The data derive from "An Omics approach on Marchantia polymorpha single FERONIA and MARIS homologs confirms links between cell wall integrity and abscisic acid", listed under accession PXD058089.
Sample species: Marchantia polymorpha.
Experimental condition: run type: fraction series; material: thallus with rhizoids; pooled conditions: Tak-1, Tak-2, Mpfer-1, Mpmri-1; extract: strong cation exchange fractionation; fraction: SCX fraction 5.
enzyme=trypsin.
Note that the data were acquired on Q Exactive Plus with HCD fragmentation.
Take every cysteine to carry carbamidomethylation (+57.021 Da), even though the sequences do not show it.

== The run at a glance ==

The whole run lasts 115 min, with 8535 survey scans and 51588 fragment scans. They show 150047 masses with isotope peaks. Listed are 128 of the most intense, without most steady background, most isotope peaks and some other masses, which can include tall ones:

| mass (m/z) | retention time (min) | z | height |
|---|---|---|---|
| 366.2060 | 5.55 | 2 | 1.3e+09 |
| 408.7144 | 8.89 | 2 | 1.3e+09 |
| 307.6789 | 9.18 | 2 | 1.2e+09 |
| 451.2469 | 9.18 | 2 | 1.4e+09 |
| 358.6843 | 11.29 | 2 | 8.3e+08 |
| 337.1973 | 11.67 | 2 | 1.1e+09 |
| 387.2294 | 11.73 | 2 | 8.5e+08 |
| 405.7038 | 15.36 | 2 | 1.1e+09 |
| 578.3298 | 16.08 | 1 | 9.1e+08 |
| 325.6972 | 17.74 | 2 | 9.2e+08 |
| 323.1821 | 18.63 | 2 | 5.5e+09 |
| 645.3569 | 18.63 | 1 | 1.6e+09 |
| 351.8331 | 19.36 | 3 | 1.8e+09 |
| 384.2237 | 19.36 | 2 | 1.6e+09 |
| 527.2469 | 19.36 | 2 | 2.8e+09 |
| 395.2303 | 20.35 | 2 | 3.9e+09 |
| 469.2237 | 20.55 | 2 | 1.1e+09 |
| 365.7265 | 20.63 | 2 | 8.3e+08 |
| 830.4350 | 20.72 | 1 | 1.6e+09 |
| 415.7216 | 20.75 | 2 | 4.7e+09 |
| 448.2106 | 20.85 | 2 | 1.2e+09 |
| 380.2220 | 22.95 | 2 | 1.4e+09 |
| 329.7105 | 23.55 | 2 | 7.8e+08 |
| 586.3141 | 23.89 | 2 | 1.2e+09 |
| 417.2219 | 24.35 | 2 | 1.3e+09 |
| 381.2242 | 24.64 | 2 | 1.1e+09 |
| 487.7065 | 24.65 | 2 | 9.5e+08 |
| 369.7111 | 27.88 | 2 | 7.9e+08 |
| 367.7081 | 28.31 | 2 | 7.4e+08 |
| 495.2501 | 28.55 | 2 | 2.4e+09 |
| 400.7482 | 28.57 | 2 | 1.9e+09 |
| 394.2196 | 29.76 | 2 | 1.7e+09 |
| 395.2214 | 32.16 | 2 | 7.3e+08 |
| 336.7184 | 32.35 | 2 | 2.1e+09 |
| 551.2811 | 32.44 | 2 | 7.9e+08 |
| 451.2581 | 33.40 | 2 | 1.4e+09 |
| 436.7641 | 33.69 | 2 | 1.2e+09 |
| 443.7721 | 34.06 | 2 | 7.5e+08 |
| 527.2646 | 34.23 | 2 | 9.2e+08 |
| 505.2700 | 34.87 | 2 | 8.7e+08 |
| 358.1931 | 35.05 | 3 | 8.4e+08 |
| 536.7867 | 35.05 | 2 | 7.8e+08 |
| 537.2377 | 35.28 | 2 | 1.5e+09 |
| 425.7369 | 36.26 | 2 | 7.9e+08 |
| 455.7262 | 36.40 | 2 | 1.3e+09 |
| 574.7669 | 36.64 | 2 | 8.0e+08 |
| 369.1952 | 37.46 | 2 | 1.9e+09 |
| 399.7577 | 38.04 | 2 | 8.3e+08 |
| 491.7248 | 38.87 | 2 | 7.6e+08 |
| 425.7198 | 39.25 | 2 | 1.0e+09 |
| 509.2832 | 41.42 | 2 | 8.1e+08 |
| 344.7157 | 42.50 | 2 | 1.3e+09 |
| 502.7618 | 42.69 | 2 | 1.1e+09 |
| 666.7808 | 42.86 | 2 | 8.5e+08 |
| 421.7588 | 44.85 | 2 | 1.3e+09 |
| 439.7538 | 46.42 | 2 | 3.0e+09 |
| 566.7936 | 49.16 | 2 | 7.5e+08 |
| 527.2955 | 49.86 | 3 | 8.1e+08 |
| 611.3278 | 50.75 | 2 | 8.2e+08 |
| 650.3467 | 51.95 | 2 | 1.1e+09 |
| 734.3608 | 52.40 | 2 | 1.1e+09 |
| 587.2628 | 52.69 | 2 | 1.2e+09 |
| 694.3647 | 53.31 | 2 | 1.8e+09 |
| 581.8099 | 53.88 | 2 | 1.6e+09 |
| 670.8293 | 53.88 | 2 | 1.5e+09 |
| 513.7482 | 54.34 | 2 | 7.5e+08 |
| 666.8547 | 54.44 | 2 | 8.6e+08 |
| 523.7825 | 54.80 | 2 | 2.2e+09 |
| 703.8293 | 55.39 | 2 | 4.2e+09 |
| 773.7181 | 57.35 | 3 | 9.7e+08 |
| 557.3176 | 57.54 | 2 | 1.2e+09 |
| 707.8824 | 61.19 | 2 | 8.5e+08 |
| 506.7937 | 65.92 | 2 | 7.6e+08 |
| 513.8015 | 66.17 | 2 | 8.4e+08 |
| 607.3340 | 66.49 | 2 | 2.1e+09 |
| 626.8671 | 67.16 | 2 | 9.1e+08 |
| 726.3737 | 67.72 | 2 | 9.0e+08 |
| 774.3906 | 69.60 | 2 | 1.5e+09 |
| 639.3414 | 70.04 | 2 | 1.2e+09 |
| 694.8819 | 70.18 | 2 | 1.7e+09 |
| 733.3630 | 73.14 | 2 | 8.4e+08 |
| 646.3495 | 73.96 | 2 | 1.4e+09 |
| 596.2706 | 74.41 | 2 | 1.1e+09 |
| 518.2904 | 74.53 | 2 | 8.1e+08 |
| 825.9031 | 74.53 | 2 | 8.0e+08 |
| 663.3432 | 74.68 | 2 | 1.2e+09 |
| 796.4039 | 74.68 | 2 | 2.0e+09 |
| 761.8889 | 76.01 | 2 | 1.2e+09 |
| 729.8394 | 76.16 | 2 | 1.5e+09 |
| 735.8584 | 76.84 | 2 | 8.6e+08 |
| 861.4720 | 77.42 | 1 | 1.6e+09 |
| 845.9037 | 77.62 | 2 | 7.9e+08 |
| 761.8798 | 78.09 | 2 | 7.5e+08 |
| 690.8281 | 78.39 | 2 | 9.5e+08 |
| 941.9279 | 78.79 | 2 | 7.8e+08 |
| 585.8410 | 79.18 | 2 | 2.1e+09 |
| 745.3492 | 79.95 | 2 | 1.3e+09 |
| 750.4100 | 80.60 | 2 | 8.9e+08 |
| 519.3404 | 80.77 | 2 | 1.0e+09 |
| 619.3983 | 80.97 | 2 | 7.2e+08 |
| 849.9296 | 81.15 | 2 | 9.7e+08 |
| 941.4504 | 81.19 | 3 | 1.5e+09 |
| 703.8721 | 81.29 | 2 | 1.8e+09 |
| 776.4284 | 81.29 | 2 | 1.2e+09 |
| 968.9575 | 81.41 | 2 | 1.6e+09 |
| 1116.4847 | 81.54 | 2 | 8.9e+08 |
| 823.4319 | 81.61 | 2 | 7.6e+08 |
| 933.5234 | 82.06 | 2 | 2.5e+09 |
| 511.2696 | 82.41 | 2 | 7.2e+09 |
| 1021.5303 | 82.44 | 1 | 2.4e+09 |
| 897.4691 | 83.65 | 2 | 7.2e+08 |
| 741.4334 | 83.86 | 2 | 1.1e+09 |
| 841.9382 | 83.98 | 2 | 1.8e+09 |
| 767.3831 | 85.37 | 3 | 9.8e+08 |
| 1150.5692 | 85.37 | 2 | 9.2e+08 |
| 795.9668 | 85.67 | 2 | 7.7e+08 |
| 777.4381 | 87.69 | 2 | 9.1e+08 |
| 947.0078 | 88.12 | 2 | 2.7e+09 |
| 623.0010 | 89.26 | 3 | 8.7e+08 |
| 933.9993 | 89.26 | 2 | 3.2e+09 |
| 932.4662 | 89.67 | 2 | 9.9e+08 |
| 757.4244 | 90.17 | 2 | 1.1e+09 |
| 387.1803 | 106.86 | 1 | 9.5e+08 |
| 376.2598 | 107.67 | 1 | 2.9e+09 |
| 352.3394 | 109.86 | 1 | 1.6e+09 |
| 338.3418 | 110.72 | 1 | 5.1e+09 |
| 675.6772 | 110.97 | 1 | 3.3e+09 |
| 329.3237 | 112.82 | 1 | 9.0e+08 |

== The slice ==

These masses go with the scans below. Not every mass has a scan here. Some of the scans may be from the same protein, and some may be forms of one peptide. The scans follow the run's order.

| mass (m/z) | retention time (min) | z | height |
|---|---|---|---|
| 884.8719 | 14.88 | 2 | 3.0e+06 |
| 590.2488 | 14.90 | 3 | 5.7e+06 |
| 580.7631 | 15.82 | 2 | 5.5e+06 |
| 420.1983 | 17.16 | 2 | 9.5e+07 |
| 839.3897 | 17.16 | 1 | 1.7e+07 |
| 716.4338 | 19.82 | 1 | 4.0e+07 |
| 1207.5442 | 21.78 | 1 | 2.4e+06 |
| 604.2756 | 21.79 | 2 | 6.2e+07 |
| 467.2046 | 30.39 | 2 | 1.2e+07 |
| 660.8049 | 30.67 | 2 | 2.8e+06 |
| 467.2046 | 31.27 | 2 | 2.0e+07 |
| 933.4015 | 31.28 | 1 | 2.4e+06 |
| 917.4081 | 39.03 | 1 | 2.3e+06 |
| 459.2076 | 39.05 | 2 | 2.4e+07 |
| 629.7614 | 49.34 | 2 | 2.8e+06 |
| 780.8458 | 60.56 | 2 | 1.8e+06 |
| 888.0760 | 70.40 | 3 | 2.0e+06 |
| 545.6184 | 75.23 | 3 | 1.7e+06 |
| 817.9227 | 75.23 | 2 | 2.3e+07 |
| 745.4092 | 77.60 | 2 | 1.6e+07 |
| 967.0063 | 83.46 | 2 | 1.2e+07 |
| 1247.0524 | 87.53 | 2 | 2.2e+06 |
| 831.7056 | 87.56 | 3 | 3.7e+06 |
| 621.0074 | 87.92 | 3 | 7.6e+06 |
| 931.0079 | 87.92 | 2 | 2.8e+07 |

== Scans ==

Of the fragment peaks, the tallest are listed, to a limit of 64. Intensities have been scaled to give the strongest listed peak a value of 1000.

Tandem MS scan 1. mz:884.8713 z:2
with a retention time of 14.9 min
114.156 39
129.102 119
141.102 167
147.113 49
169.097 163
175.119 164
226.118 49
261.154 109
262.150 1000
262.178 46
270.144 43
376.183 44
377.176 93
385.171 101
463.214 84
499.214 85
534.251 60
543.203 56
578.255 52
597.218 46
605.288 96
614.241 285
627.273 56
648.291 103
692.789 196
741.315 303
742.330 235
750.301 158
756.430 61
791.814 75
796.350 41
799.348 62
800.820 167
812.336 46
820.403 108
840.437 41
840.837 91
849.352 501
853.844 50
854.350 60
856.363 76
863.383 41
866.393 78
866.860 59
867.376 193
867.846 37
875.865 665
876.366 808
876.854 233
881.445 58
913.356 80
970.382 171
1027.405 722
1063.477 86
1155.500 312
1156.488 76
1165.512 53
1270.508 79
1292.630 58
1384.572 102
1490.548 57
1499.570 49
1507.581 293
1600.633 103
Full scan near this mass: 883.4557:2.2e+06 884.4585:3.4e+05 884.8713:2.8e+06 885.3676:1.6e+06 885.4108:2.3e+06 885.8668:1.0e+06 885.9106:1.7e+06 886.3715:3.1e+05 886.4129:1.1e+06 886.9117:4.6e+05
Annotation: 175.119 (y1), 262.150 (y2), 377.176 (y3), 627.273 (y5), 741.315 (y6), 913.356 (y8), 970.382 (y9), 1027.405 (y10), 1155.500 (y11), 578.255 (y11²⁺), 1384.572 (y13), 692.789 (y13²⁺), 750.301 (y14²⁺), 1600.633 (y15), 800.820 (y15²⁺), 849.352 (y16²⁺), 169.097 (b2), 270.144 (b3), 385.171 (b4), 499.214 (b5), 614.241 (b6), 742.330 (b7), 799.348 (b8), 1507.581 (b15), 791.814 (y15-H2O²⁺), 840.837 (y16-NH3²⁺), 597.218 (b6-NH3), 1490.548 (b15-NH3), 141.102 (a2), 875.865 (precursor-H2O²⁺), 876.366 (precursor-NH3²⁺), 543.203 (internal PTDND)
Call: APTDNDKGGGDNSYDSR
Est. probability: 0.99
Apparently also in the isolation window: SSSSETKEETVAASDNK (2+), giving 147.113 (y1), 261.154 (y2), 376.183 (y3), 463.214 (y4), 534.251 (y5), 605.288 (y6), 1165.512 (b11), 1292.630 (y12)

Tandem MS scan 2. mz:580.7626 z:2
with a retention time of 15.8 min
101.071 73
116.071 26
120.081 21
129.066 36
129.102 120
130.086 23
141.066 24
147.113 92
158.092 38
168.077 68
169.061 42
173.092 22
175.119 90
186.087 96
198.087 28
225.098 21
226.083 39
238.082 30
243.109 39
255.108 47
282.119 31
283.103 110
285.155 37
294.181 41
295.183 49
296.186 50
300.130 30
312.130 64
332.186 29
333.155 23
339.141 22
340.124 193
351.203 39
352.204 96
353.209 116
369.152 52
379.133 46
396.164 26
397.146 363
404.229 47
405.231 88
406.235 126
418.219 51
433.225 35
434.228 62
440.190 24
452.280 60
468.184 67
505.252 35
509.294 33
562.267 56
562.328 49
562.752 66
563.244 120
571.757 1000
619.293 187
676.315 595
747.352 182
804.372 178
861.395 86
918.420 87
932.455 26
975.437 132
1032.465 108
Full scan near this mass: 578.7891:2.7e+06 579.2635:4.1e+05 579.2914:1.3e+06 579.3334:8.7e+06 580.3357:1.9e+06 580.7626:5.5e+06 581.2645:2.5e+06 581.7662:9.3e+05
Annotation: 175.119 (y1), 418.219 (y3), 505.252 (y4), 562.267 (y5), 619.293 (y6), 676.315 (y7), 747.352 (y8), 804.372 (y9), 861.395 (y10), 918.420 (y11), 975.437 (y12), 1032.465 (y13), 186.087 (b2), 243.109 (b3), 300.130 (b4), 168.077 (b2-H2O), 169.061 (b2-NH3), 225.098 (b3-H2O), 226.083 (b3-NH3), 282.119 (b4-H2O), 283.103 (b4-NH3), 339.141 (b5-H2O), 340.124 (b5-NH3), 396.164 (b6-H2O), 397.146 (b6-NH3), 468.184 (b7-NH3), 101.071 (a1), 158.092 (a2), 571.757 (precursor-H2O²⁺), 129.066 (internal GA)
Call: QGGGGGAGGGSGWR
Est. probability: 0.99

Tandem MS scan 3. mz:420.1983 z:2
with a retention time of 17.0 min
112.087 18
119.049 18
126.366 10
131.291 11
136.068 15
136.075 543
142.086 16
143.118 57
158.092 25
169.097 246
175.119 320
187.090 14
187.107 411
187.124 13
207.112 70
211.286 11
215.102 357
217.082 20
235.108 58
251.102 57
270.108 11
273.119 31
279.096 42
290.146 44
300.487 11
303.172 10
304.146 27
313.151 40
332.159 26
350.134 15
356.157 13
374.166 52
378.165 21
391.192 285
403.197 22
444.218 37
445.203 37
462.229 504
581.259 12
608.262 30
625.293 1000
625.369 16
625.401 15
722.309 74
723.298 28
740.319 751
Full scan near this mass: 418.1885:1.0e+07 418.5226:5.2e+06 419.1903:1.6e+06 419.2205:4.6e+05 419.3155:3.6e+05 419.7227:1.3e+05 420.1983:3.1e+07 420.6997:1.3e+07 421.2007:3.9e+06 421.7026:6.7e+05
Annotation: 175.119 (y1), 290.146 (y2), 391.192 (y3), 462.229 (y4), 625.293 (y5), 313.151 (y5²⁺), 740.319 (y6), 215.102 (b2), 378.165 (b3), 158.092 (y1-NH3), 273.119 (y2-NH3), 374.166 (y3-NH3), 444.218 (y4-H2O), 445.203 (y4-NH3), 608.262 (y5-NH3), 304.146 (y5-H2O²⁺), 722.309 (y6-H2O), 723.298 (y6-NH3), 187.107 (a2), 207.112 (internal YA-CO), 217.082 (internal TD), 235.108 (internal YA), 251.102 (internal DY-CO), 279.096 (internal DY), 350.134 (internal DYA), 112.087 (Imm-R-NH3), 136.075 (Imm-Y)
Call: VDYATDR
Est. probability: 0.99

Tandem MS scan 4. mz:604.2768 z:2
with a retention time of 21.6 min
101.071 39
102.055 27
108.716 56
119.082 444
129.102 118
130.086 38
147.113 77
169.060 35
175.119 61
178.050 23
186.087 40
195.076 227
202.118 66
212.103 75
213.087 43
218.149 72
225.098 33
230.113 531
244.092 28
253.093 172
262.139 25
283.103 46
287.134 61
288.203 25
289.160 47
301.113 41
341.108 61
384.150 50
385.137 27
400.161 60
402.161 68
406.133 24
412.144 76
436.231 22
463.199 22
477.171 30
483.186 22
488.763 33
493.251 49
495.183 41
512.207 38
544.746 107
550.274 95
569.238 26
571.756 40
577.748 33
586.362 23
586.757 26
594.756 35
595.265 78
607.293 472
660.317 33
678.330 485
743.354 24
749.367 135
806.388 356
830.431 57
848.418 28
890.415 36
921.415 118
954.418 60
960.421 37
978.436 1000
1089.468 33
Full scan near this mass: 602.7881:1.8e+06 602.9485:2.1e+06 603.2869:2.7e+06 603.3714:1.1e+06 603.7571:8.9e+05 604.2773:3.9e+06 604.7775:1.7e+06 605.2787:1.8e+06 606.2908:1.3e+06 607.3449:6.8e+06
Annotation: 175.119 (y1), 289.160 (y3), 436.231 (y4), 493.251 (y5), 550.274 (y6), 607.293 (y7), 678.330 (y8), 749.367 (y9), 806.388 (y10), 921.415 (y11), 978.436 (y12), 230.113 (b2), 287.134 (b3), 402.161 (b4), 960.421 (y12-H2O), 1089.468 (y13-NH3), 544.746 (y13-H2O²⁺), 212.103 (b2-H2O), 213.087 (b2-NH3), 384.150 (b4-H2O), 385.137 (b4-NH3), 512.207 (b6-H2O), 202.118 (a2), 595.265 (precursor-H2O²⁺), 186.087 (internal QG), 244.092 (internal DGA), 301.113 (internal QGD), 101.071 (Imm-Q)
Call: TQGDGAAGGGFGGR
Est. probability: 0.99

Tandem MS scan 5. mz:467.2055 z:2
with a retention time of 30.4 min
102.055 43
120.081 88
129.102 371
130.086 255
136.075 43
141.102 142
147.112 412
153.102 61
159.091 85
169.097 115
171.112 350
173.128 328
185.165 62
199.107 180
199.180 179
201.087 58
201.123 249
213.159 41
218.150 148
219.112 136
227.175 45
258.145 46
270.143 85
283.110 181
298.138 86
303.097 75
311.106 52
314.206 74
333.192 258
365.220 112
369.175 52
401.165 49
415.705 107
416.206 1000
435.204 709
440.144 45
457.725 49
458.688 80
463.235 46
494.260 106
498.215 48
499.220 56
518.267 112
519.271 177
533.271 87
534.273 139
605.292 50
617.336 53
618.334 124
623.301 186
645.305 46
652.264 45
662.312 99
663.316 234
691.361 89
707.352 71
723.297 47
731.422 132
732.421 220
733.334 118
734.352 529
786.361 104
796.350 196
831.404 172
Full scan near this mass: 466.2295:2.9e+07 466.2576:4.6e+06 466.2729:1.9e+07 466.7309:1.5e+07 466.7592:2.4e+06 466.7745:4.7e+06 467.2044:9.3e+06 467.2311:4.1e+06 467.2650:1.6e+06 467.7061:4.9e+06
Annotation: 147.112 (y1), 218.150 (y2), 365.220 (y3), 494.260 (y4), 623.301 (y5), 786.361 (y6), 311.106 (b2), 440.144 (b3), 129.102 (y1-H2O), 130.086 (y1-NH3), 201.123 (y2-NH3), 605.292 (y5-H2O), 652.264 (b5-CH4SO), 723.297 (b6-CH4SO), 283.110 (a2), 435.204 (precursor-CH4SO²⁺), 458.688 (precursor-NH3²⁺), 102.055 (Imm-E), 120.081 (Imm-F), 136.075 (Imm-Y)
Call: M(ox)YEEFAK
Est. probability: 0.99

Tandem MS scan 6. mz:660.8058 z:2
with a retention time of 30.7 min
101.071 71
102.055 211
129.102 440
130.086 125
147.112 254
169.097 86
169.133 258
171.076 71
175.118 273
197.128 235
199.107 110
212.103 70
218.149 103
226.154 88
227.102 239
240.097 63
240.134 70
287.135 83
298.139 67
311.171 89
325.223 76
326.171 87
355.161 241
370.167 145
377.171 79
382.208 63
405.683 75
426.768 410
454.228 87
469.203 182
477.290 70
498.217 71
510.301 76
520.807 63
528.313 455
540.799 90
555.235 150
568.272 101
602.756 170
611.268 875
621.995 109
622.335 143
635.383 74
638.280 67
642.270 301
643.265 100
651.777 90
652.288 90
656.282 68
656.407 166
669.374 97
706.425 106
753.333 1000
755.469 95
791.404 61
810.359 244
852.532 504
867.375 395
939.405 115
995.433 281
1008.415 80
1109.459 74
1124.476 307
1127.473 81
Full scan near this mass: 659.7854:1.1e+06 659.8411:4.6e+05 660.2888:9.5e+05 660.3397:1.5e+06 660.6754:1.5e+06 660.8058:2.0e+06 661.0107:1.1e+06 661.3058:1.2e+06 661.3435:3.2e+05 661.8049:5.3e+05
Annotation: 175.118 (y1), 498.217 (y3), 555.235 (y4), 656.282 (y5), 753.333 (y6), 377.171 (y6²⁺), 867.375 (y7), 995.433 (y8), 1124.476 (y9), 611.268 (y10²⁺), 197.128 (b2), 326.171 (b3), 454.228 (b4), 568.272 (b5), 602.756 (y10-NH3²⁺), 169.133 (a2), 652.288 (precursor-NH3²⁺), 199.107 (internal PT), 212.103 (internal NP), 227.102 (internal PE), 355.161 (internal PEQ), 469.203 (internal PEQN), 101.071 (Imm-Q), 102.055 (Imm-E)
Call: VPEQNPTGCYR
Est. probability: 0.99

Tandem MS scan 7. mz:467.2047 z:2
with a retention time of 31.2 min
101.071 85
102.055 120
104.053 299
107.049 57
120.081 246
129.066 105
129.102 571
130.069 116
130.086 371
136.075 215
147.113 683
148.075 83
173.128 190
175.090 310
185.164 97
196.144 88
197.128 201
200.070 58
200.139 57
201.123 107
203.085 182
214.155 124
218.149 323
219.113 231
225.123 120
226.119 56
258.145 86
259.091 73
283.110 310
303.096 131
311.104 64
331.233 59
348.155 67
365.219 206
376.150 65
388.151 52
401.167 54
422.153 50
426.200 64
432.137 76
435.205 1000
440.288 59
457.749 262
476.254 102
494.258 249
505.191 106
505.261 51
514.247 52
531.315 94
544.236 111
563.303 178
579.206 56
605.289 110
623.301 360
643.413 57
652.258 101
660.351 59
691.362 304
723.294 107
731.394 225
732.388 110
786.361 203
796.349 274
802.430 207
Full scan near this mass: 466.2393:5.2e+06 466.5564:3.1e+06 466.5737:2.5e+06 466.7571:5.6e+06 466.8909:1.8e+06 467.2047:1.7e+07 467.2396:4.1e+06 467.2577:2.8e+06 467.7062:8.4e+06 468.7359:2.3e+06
The same precursor as scan 5. The peaks in common include scan 5's b2, y1, y2, y3, y4, y5 and y6.
Annotation: 147.113 (y1), 218.149 (y2), 365.219 (y3), 494.258 (y4), 623.301 (y5), 786.361 (y6), 311.104 (b2), 129.102 (y1-H2O), 130.086 (y1-NH3), 200.139 (y2-H2O), 201.123 (y2-NH3), 476.254 (y4-H2O), 605.289 (y5-H2O), 376.150 (b3-CH4SO), 505.191 (b4-CH4SO), 652.258 (b5-CH4SO), 723.294 (b6-CH4SO), 283.110 (a2), 435.205 (precursor-CH4SO²⁺), 348.155 (internal EFA), 422.153 (internal YEE), 102.055 (Imm-E), 104.053 (Imm-M), 120.081 (Imm-F), 136.075 (Imm-Y)
Call: M(ox)YEEFAK
Est. probability: 0.99

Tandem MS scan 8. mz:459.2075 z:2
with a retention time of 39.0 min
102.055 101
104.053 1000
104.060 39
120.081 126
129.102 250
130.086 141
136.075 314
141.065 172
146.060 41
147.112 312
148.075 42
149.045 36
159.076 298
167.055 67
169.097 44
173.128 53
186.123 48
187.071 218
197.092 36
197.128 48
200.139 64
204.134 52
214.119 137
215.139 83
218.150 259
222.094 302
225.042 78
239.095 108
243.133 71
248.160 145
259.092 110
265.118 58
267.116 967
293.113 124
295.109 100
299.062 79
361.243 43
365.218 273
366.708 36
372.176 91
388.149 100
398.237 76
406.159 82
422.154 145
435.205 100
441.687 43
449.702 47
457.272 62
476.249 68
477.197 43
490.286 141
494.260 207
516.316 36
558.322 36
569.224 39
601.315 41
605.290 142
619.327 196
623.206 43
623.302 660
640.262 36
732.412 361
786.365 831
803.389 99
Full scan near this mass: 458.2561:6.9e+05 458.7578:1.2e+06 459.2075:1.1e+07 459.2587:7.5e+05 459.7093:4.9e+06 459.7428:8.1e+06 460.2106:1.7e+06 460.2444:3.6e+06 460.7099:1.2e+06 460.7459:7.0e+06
Against scan 7, this peptide measures about 15.99 Da lighter. The peaks in common include scan 7's y1, y2, y3, y4, y5 and y6. Moved by the same mass: scan 7's b2 to 295.109.
Annotation: 147.112 (y1), 218.150 (y2), 365.218 (y3), 494.260 (y4), 623.302 (y5), 786.365 (y6), 295.109 (b2), 129.102 (y1-H2O), 130.086 (y1-NH3), 200.139 (y2-H2O), 476.249 (y4-H2O), 605.290 (y5-H2O), 267.116 (a2), 259.092 (internal EE), 265.118 (internal YE-CO), 293.113 (internal YE), 388.149 (internal EEF-H2O), 406.159 (internal EEF), 422.154 (internal YEE), 477.197 (internal EEFA), 569.224 (internal YEEF), 102.055 (Imm-E), 104.053 (Imm-M), 120.081 (Imm-F), 136.075 (Imm-Y)
Call: MYEEFAK
Est. probability: 0.99
Apparently also in the isolation window: GELEEITK (2+), giving 187.071 (b2), 248.160 (y2), 361.243 (y3), 490.286 (y4), 619.327 (y5), 732.412 (y6)

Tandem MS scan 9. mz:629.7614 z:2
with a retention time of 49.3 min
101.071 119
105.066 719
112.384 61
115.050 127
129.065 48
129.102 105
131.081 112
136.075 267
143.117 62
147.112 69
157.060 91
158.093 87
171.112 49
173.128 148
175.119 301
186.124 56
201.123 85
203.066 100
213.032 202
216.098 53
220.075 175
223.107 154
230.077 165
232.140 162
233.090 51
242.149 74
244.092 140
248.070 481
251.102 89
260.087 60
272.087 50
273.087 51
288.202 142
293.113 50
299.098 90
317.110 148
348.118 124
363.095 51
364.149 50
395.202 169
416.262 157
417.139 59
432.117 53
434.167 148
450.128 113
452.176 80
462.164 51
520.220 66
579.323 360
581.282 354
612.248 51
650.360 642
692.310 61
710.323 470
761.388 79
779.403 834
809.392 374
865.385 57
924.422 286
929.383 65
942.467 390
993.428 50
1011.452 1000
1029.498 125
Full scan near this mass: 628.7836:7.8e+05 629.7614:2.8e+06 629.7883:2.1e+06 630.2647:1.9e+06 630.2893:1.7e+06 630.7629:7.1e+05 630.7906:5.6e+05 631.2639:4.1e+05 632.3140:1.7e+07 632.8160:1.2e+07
Annotation: 175.119 (y1), 232.140 (y2), 395.202 (y3), 581.282 (y4), 710.323 (y5), 809.392 (y6), 924.422 (y7), 1011.452 (y8), 248.070 (b2), 450.128 (b4), 158.093 (y1-NH3), 692.310 (y5-H2O), 432.117 (b4-H2O), 220.075 (a2), 363.095 (internal CSD), 462.164 (internal CSDV), 136.075 (Imm-Y)
Call: SCSDVEWYGR
Est. probability: 0.99
Apparently also in the isolation window: GGDSYEAYQLR (2+), giving 115.050 (b2), 230.077 (b3), 288.202 (y2), 317.110 (b4), 416.262 (y3), 579.323 (y4), 650.360 (y5), 779.403 (y6), 942.467 (y7), 1029.498 (y8)

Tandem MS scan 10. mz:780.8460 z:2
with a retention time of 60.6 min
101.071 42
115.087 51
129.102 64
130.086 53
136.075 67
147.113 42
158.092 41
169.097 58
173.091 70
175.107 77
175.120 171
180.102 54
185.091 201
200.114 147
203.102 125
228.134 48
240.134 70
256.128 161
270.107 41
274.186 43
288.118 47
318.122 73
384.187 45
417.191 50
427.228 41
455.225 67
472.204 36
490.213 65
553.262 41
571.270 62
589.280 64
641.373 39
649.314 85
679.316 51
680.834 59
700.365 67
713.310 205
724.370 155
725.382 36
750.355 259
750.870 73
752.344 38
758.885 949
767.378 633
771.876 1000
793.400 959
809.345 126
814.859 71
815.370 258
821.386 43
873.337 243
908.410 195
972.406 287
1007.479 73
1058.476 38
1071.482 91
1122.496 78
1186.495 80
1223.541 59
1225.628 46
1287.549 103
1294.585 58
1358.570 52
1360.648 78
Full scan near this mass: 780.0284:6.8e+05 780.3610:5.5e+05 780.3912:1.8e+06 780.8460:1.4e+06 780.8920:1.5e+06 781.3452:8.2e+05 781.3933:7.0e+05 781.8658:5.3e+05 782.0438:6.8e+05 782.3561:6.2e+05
Annotation: 175.120 (y1), 713.310 (y5), 873.337 (y6), 972.406 (y7), 1071.482 (y8), 1186.495 (y9), 1287.549 (y10), 1358.570 (y11), 203.102 (b2), 490.213 (b5), 589.280 (b6), 158.092 (y1-NH3), 649.314 (y5-CH4SO), 809.345 (y6-CH4SO), 908.410 (y7-CH4SO), 1007.479 (y8-CH4SO), 1122.496 (y9-CH4SO), 1294.585 (y11-CH4SO), 185.091 (b2-H2O), 256.128 (b3-H2O), 472.204 (b5-H2O), 571.270 (b6-H2O), 175.107 (a2), 270.107 (internal ATD-H2O), 288.118 (internal ATD), 136.075 (Imm-Y)
Call: TTATDVVCPM(ox)YMR
Est. probability: 0.65
Alternatives: TTATDVVCPMYM(ox)R - 0.35

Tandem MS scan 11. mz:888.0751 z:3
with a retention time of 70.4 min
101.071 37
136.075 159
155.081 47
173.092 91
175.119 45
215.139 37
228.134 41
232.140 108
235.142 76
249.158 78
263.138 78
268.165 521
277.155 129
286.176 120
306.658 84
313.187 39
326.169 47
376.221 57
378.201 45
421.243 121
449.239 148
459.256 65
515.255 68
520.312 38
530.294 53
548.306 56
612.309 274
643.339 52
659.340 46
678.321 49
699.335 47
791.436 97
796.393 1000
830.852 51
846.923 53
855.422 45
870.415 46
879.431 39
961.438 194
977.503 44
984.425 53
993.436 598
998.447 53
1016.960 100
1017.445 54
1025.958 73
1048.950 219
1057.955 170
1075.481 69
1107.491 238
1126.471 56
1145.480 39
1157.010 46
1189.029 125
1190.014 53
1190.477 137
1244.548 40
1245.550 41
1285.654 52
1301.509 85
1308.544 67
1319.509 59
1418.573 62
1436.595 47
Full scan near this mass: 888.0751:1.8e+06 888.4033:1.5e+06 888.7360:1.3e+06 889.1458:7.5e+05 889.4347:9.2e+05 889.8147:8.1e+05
Annotation: 175.119 (y1), 232.140 (y2), 515.255 (y5), 612.309 (y6), 306.658 (y6²⁺), 699.335 (y7), 796.393 (y8), 998.447 (y10), 1145.480 (y11), 1308.544 (y12), 1436.595 (y13), 830.852 (y15²⁺), 993.436 (y18²⁺), 1057.955 (y19²⁺), 1107.491 (y20²⁺), 1189.029 (y21²⁺), 173.092 (b2), 286.176 (b3), 449.239 (b4), 548.306 (b5), 1025.958 (b18²⁺), 1244.548 (b23²⁺), 961.438 (y18-CH4SO²⁺), 984.425 (y18-H2O²⁺), 1048.950 (y19-H2O²⁺), 155.081 (b2-H2O), 268.165 (b3-H2O), 530.294 (b5-H2O), 659.340 (b6-H2O), 1017.445 (b18-NH3²⁺), 421.243 (a4), 520.312 (a5), 215.139 (internal TL), 235.142 (internal YV-CO), 249.158 (internal LY-CO), 263.138 (internal YV), 277.155 (internal LY), 326.169 (internal VEP), 376.221 (internal LYV), 378.201 (internal TLY), 678.321 (internal PIDSHQ), 101.071 (Imm-Q), 136.075 (Imm-Y)
Call: ATLYVEPIDSHQYM(ox)SDPSPPGEGR
Est. probability: 0.99

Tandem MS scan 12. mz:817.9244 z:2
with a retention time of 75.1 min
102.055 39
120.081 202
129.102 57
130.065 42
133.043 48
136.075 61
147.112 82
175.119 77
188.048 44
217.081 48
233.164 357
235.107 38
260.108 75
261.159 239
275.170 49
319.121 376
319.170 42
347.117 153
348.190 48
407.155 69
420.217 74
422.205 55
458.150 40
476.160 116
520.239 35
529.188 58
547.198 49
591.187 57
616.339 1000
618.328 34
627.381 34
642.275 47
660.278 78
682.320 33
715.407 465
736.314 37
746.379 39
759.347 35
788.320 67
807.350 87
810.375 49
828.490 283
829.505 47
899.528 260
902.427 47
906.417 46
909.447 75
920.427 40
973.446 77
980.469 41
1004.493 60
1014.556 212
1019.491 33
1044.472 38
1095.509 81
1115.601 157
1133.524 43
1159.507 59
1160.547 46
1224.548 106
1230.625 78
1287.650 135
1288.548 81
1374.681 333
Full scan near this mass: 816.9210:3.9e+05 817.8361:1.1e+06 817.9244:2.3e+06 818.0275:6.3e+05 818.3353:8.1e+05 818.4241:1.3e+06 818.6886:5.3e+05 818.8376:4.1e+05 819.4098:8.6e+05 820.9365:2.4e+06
Annotation: 175.119 (y1), 319.170 (y3), 420.217 (y4), 616.339 (y6), 715.407 (y7), 828.490 (y8), 899.528 (y9), 1014.556 (y10), 1115.601 (y11), 1230.625 (y12), 1287.650 (y13), 1374.681 (y14), 261.159 (b2), 348.190 (b3), 520.239 (b5), 736.314 (b7), 807.350 (b8), 920.427 (b9), 902.427 (b9-H2O), 233.164 (a2), 217.081 (internal DT), 235.107 (internal FS), 407.155 (internal FSGD), 120.081 (Imm-F)
Call: IFSGDTDAIVPVTGSR
Est. probability: 0.99

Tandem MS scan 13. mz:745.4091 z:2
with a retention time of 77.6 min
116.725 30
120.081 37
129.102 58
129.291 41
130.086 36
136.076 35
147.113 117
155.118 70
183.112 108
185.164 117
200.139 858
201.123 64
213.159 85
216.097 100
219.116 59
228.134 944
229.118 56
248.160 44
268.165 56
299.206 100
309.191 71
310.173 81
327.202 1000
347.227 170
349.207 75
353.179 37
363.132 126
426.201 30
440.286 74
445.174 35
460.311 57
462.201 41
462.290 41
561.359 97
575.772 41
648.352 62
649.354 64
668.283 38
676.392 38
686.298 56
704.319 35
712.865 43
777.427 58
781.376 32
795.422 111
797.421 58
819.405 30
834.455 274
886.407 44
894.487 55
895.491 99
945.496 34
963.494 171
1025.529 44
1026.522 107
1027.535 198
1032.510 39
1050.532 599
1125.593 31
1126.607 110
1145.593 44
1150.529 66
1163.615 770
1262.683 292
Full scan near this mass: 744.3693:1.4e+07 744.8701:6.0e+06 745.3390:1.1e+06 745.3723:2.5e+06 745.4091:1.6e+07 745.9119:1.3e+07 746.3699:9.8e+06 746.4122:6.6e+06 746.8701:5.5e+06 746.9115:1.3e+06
Annotation: 147.113 (y1), 347.227 (y3), 460.311 (y4), 561.359 (y5), 676.392 (y6), 777.427 (y7), 834.455 (y8), 963.494 (y9), 1050.532 (y10), 1163.615 (y11), 1262.683 (y12), 228.134 (b2), 327.202 (b3), 440.286 (b4), 129.102 (y1-H2O), 130.086 (y1-NH3), 945.496 (y9-H2O), 1032.510 (y10-H2O), 1145.593 (y11-H2O), 309.191 (b3-H2O), 310.173 (b3-NH3), 200.139 (a2), 299.206 (a3), 183.112 (internal LS-H2O), 185.164 (internal LV-CO), 201.123 (internal LS), 213.159 (internal LV)
Call: NLVLSEGTDTISIK
Est. probability: 0.99
Apparently also in the isolation window: TNM(ox)VMVFGEITTK (2+), giving 216.097 (b2), 248.160 (y2), 349.207 (y3), 363.132 (b3), 462.201 (b4), 462.290 (y4), 648.352 (y6), 795.422 (y7), 894.487 (y8), 1025.529 (y9)

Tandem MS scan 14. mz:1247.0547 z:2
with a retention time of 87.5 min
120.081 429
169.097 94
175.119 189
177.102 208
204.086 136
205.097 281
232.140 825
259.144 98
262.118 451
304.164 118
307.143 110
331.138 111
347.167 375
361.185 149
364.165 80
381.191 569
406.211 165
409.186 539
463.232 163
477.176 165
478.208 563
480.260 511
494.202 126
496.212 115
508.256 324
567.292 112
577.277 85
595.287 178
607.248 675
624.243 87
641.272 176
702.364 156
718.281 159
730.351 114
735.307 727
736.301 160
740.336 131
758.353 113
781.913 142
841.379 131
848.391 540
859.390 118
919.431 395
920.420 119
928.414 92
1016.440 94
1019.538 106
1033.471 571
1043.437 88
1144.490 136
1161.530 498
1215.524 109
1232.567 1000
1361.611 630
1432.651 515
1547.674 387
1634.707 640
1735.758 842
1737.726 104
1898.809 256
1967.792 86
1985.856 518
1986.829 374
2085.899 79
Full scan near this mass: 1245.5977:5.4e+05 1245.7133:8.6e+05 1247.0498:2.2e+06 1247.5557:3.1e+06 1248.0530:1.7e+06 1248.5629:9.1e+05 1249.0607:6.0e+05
Annotation: 175.119 (y1), 232.140 (y2), 347.167 (y3), 478.208 (y4), 607.248 (y5), 735.307 (y6), 848.391 (y7), 919.431 (y8), 1033.471 (y9), 1161.530 (y10), 1232.567 (y11), 1361.611 (y12), 1432.651 (y13), 1547.674 (y14), 1634.707 (y15), 1735.758 (y16), 1898.809 (y17), 1985.856 (y18), 205.097 (b2), 262.118 (b3), 409.186 (b4), 508.256 (b5), 595.287 (b6), 758.353 (b7), 859.390 (b8), 718.281 (y6-NH3), 1016.440 (y9-NH3), 577.277 (b6-H2O), 740.336 (b7-H2O), 928.414 (b9-H2O), 1043.437 (b10-H2O), 177.102 (a2), 381.191 (a4), 480.260 (a5), 567.292 (a6), 730.351 (a7), 304.164 (internal GFV), 120.081 (Imm-F)
Call: GFGFVSYTSDAEAQNALQEMDGR
Est. probability: 0.99

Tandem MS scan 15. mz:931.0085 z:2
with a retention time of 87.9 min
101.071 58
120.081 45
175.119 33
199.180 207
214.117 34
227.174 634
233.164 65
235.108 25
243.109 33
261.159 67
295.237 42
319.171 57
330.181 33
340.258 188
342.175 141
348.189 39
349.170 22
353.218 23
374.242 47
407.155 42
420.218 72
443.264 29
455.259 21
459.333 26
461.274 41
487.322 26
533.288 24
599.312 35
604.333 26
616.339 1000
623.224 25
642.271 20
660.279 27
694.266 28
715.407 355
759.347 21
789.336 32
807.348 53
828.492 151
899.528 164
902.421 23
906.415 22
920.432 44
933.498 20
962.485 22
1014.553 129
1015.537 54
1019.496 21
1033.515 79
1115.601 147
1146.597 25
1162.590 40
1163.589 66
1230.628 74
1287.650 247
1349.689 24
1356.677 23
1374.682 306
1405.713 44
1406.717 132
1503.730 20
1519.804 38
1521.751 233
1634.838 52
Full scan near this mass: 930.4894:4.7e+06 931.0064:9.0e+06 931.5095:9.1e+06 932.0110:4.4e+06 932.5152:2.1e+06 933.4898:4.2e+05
Against scan 12, the neutral mass is about 226.17 Da heavier. The peaks in common include that scan's y7, y8, y9, y10, y11, y12, y13 and y14. Moved by the same mass: scan 12's b2 to 487.322 (b4 here), b7 to 962.485 (b9 here), b8 to 1033.515 (b10 here), b9 to 1146.597 (b11 here).
Annotation: 175.119 (y1), 319.171 (y3), 420.218 (y4), 616.339 (y6), 715.407 (y7), 828.492 (y8), 899.528 (y9), 1014.553 (y10), 1115.601 (y11), 1230.628 (y12), 1287.650 (y13), 1374.682 (y14), 1521.751 (y15), 1634.838 (y16), 227.174 (b2), 340.258 (b3), 487.322 (b4), 962.485 (b9), 1033.515 (b10), 1146.597 (b11), 599.312 (y6-NH3), 1356.677 (y14-H2O), 1503.730 (y15-H2O), 199.180 (a2), 459.333 (a4), 233.164 (internal IF-CO), 235.108 (internal FS), 261.159 (internal IF), 330.181 (internal IFS-H2O), 348.189 (internal IFS), 374.242 (internal LIF), 407.155 (internal FSGD), 461.274 (internal LIFS), 120.081 (Imm-F)
Call: ILIFSGDTDAIVPVTGSR
Est. probability: 0.99
Apparently also in the isolation window: VNQIGSVTESIQAALDSK (2+), giving 214.117 (b2), 342.175 (b3), 349.170 (y3), 455.259 (b4), 533.288 (y5), 1162.590 (y11), 1405.713 (y14)

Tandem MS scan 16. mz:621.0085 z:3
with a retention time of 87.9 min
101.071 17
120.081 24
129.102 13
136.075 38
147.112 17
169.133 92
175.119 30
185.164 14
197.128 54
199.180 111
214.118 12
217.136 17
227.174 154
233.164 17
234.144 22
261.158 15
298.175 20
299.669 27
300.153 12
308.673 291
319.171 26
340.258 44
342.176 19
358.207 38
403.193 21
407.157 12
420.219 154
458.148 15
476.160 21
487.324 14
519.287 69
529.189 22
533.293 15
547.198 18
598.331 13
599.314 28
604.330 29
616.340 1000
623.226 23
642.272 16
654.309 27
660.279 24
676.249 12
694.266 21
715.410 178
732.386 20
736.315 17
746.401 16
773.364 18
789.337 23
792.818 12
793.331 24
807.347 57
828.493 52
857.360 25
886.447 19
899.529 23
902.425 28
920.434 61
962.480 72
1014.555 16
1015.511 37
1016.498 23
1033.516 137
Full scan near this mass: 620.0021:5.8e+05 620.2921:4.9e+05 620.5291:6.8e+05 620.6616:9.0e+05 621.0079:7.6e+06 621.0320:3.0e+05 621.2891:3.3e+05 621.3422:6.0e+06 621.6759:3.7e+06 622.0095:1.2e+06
Same neutral mass as scan 15, in a different charge state and at about the same time. The peaks in common include scan 15's y1, y3, y4, y6, y7, y8, y9 and y10.
Annotation: 175.119 (y1), 319.171 (y3), 420.219 (y4), 519.287 (y5), 616.340 (y6), 308.673 (y6²⁺), 715.410 (y7), 358.207 (y7²⁺), 828.493 (y8), 899.529 (y9), 1014.555 (y10), 227.174 (b2), 340.258 (b3), 487.324 (b4), 746.401 (b7), 962.480 (b9), 1033.516 (b10), 403.193 (y4-NH3), 598.331 (y6-H2O), 599.314 (y6-NH3), 299.669 (y6-H2O²⁺), 1015.511 (b10-H2O), 199.180 (a2), 169.133 (internal VP-CO), 197.128 (internal VP), 233.164 (internal IF-CO), 261.158 (internal IF), 298.175 (internal PVT), 300.153 (internal DAI), 407.157 (internal FSGD), 120.081 (Imm-F)
Call: ILIFSGDTDAIVPVTGSR
Est. probability: 0.99
Apparently also in the isolation window: VNQIGSVTESIQAALDSK (3+), giving 147.112 (y1), 214.118 (b2), 234.144 (y2), 342.176 (b3), 533.293 (y5), 604.330 (y6), 732.386 (y7)

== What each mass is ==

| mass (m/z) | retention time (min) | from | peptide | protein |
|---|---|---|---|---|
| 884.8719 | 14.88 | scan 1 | APTDNDKGGGDNSYDSR | beta-galactosidase (A0AAF6BG74) |
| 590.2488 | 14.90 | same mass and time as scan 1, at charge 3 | APTDNDKGGGDNSYDSR | beta-galactosidase (A0AAF6BG74) |
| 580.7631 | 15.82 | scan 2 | QGGGGGAGGGSGWR | RRM domain-containing protein (A0A176WDC2) |
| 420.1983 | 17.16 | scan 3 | VDYATDR | RRM domain-containing protein (A0A176WDC2) |
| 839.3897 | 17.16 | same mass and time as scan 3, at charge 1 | VDYATDR | RRM domain-containing protein (A0A176WDC2) |
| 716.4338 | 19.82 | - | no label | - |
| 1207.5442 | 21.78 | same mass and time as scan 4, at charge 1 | TQGDGAAGGGFGGR | RRM domain-containing protein (A0A176WDC2) |
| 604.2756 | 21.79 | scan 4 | TQGDGAAGGGFGGR | RRM domain-containing protein (A0A176WDC2) |
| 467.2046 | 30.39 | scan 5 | M(ox)YEEFAK | Carboxypeptidase (A0AAF6BWY5) |
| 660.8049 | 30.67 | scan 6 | VPEQNPTGCYR | beta-galactosidase (A0AAF6BG74) |
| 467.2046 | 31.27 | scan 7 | M(ox)YEEFAK | Carboxypeptidase (A0AAF6BWY5) |
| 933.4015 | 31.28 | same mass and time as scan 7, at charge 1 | M(ox)YEEFAK | Carboxypeptidase (A0AAF6BWY5) |
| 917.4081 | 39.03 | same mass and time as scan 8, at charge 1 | MYEEFAK | Carboxypeptidase (A0AAF6BWY5) |
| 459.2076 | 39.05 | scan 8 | MYEEFAK | Carboxypeptidase (A0AAF6BWY5) |
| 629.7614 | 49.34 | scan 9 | SCSDVEWYGR | beta-galactosidase (A0AAF6BG74) |
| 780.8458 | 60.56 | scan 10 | TTATDVVCPM(ox)YMR (site uncertain) | beta-galactosidase (A0AAF6BG74) |
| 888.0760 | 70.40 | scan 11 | ATLYVEPIDSHQYM(ox)SDPSPPGEGR | beta-galactosidase (A0AAF6BG74) |
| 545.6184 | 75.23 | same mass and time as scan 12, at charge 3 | IFSGDTDAIVPVTGSR | Carboxypeptidase (A0AAF6BWY5) |
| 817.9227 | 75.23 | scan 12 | IFSGDTDAIVPVTGSR | Carboxypeptidase (A0AAF6BWY5) |
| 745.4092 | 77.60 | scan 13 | NLVLSEGTDTISIK | beta-galactosidase (A0AAF6BG74) |
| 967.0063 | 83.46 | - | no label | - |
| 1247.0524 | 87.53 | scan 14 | GFGFVSYTSDAEAQNALQEMDGR | RRM domain-containing protein (A0A176WDC2) |
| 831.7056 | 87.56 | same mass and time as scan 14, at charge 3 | GFGFVSYTSDAEAQNALQEMDGR | RRM domain-containing protein (A0A176WDC2) |
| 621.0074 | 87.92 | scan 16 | ILIFSGDTDAIVPVTGSR | Carboxypeptidase (A0AAF6BWY5) |
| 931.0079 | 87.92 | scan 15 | ILIFSGDTDAIVPVTGSR | Carboxypeptidase (A0AAF6BWY5) |

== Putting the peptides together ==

- Scans 1, 6, 9, 10, 11 and 13: 6 peptides of beta-galactosidase (Mp_5g08290, A0AAF6BG74). These scans cover residues 228-238, 634-646, 878-891, 930-946, 977-1000 and 1048-1057 of its 1207 residues.
- Scans 2, 3, 4 and 14: 4 peptides of RRM domain-containing protein (AXG93_4586s1000, A0A176WDC2). These scans cover residues 80-102, 111-131 and 144-157 of its 174 residues.
- Scans 5, 7, 8, 12, 15 and 16: 3 peptides of Carboxypeptidase (Mp_7g07030, A0AAF6BWY5). These scans cover residues 174-180 and 403-420 of its 486 residues.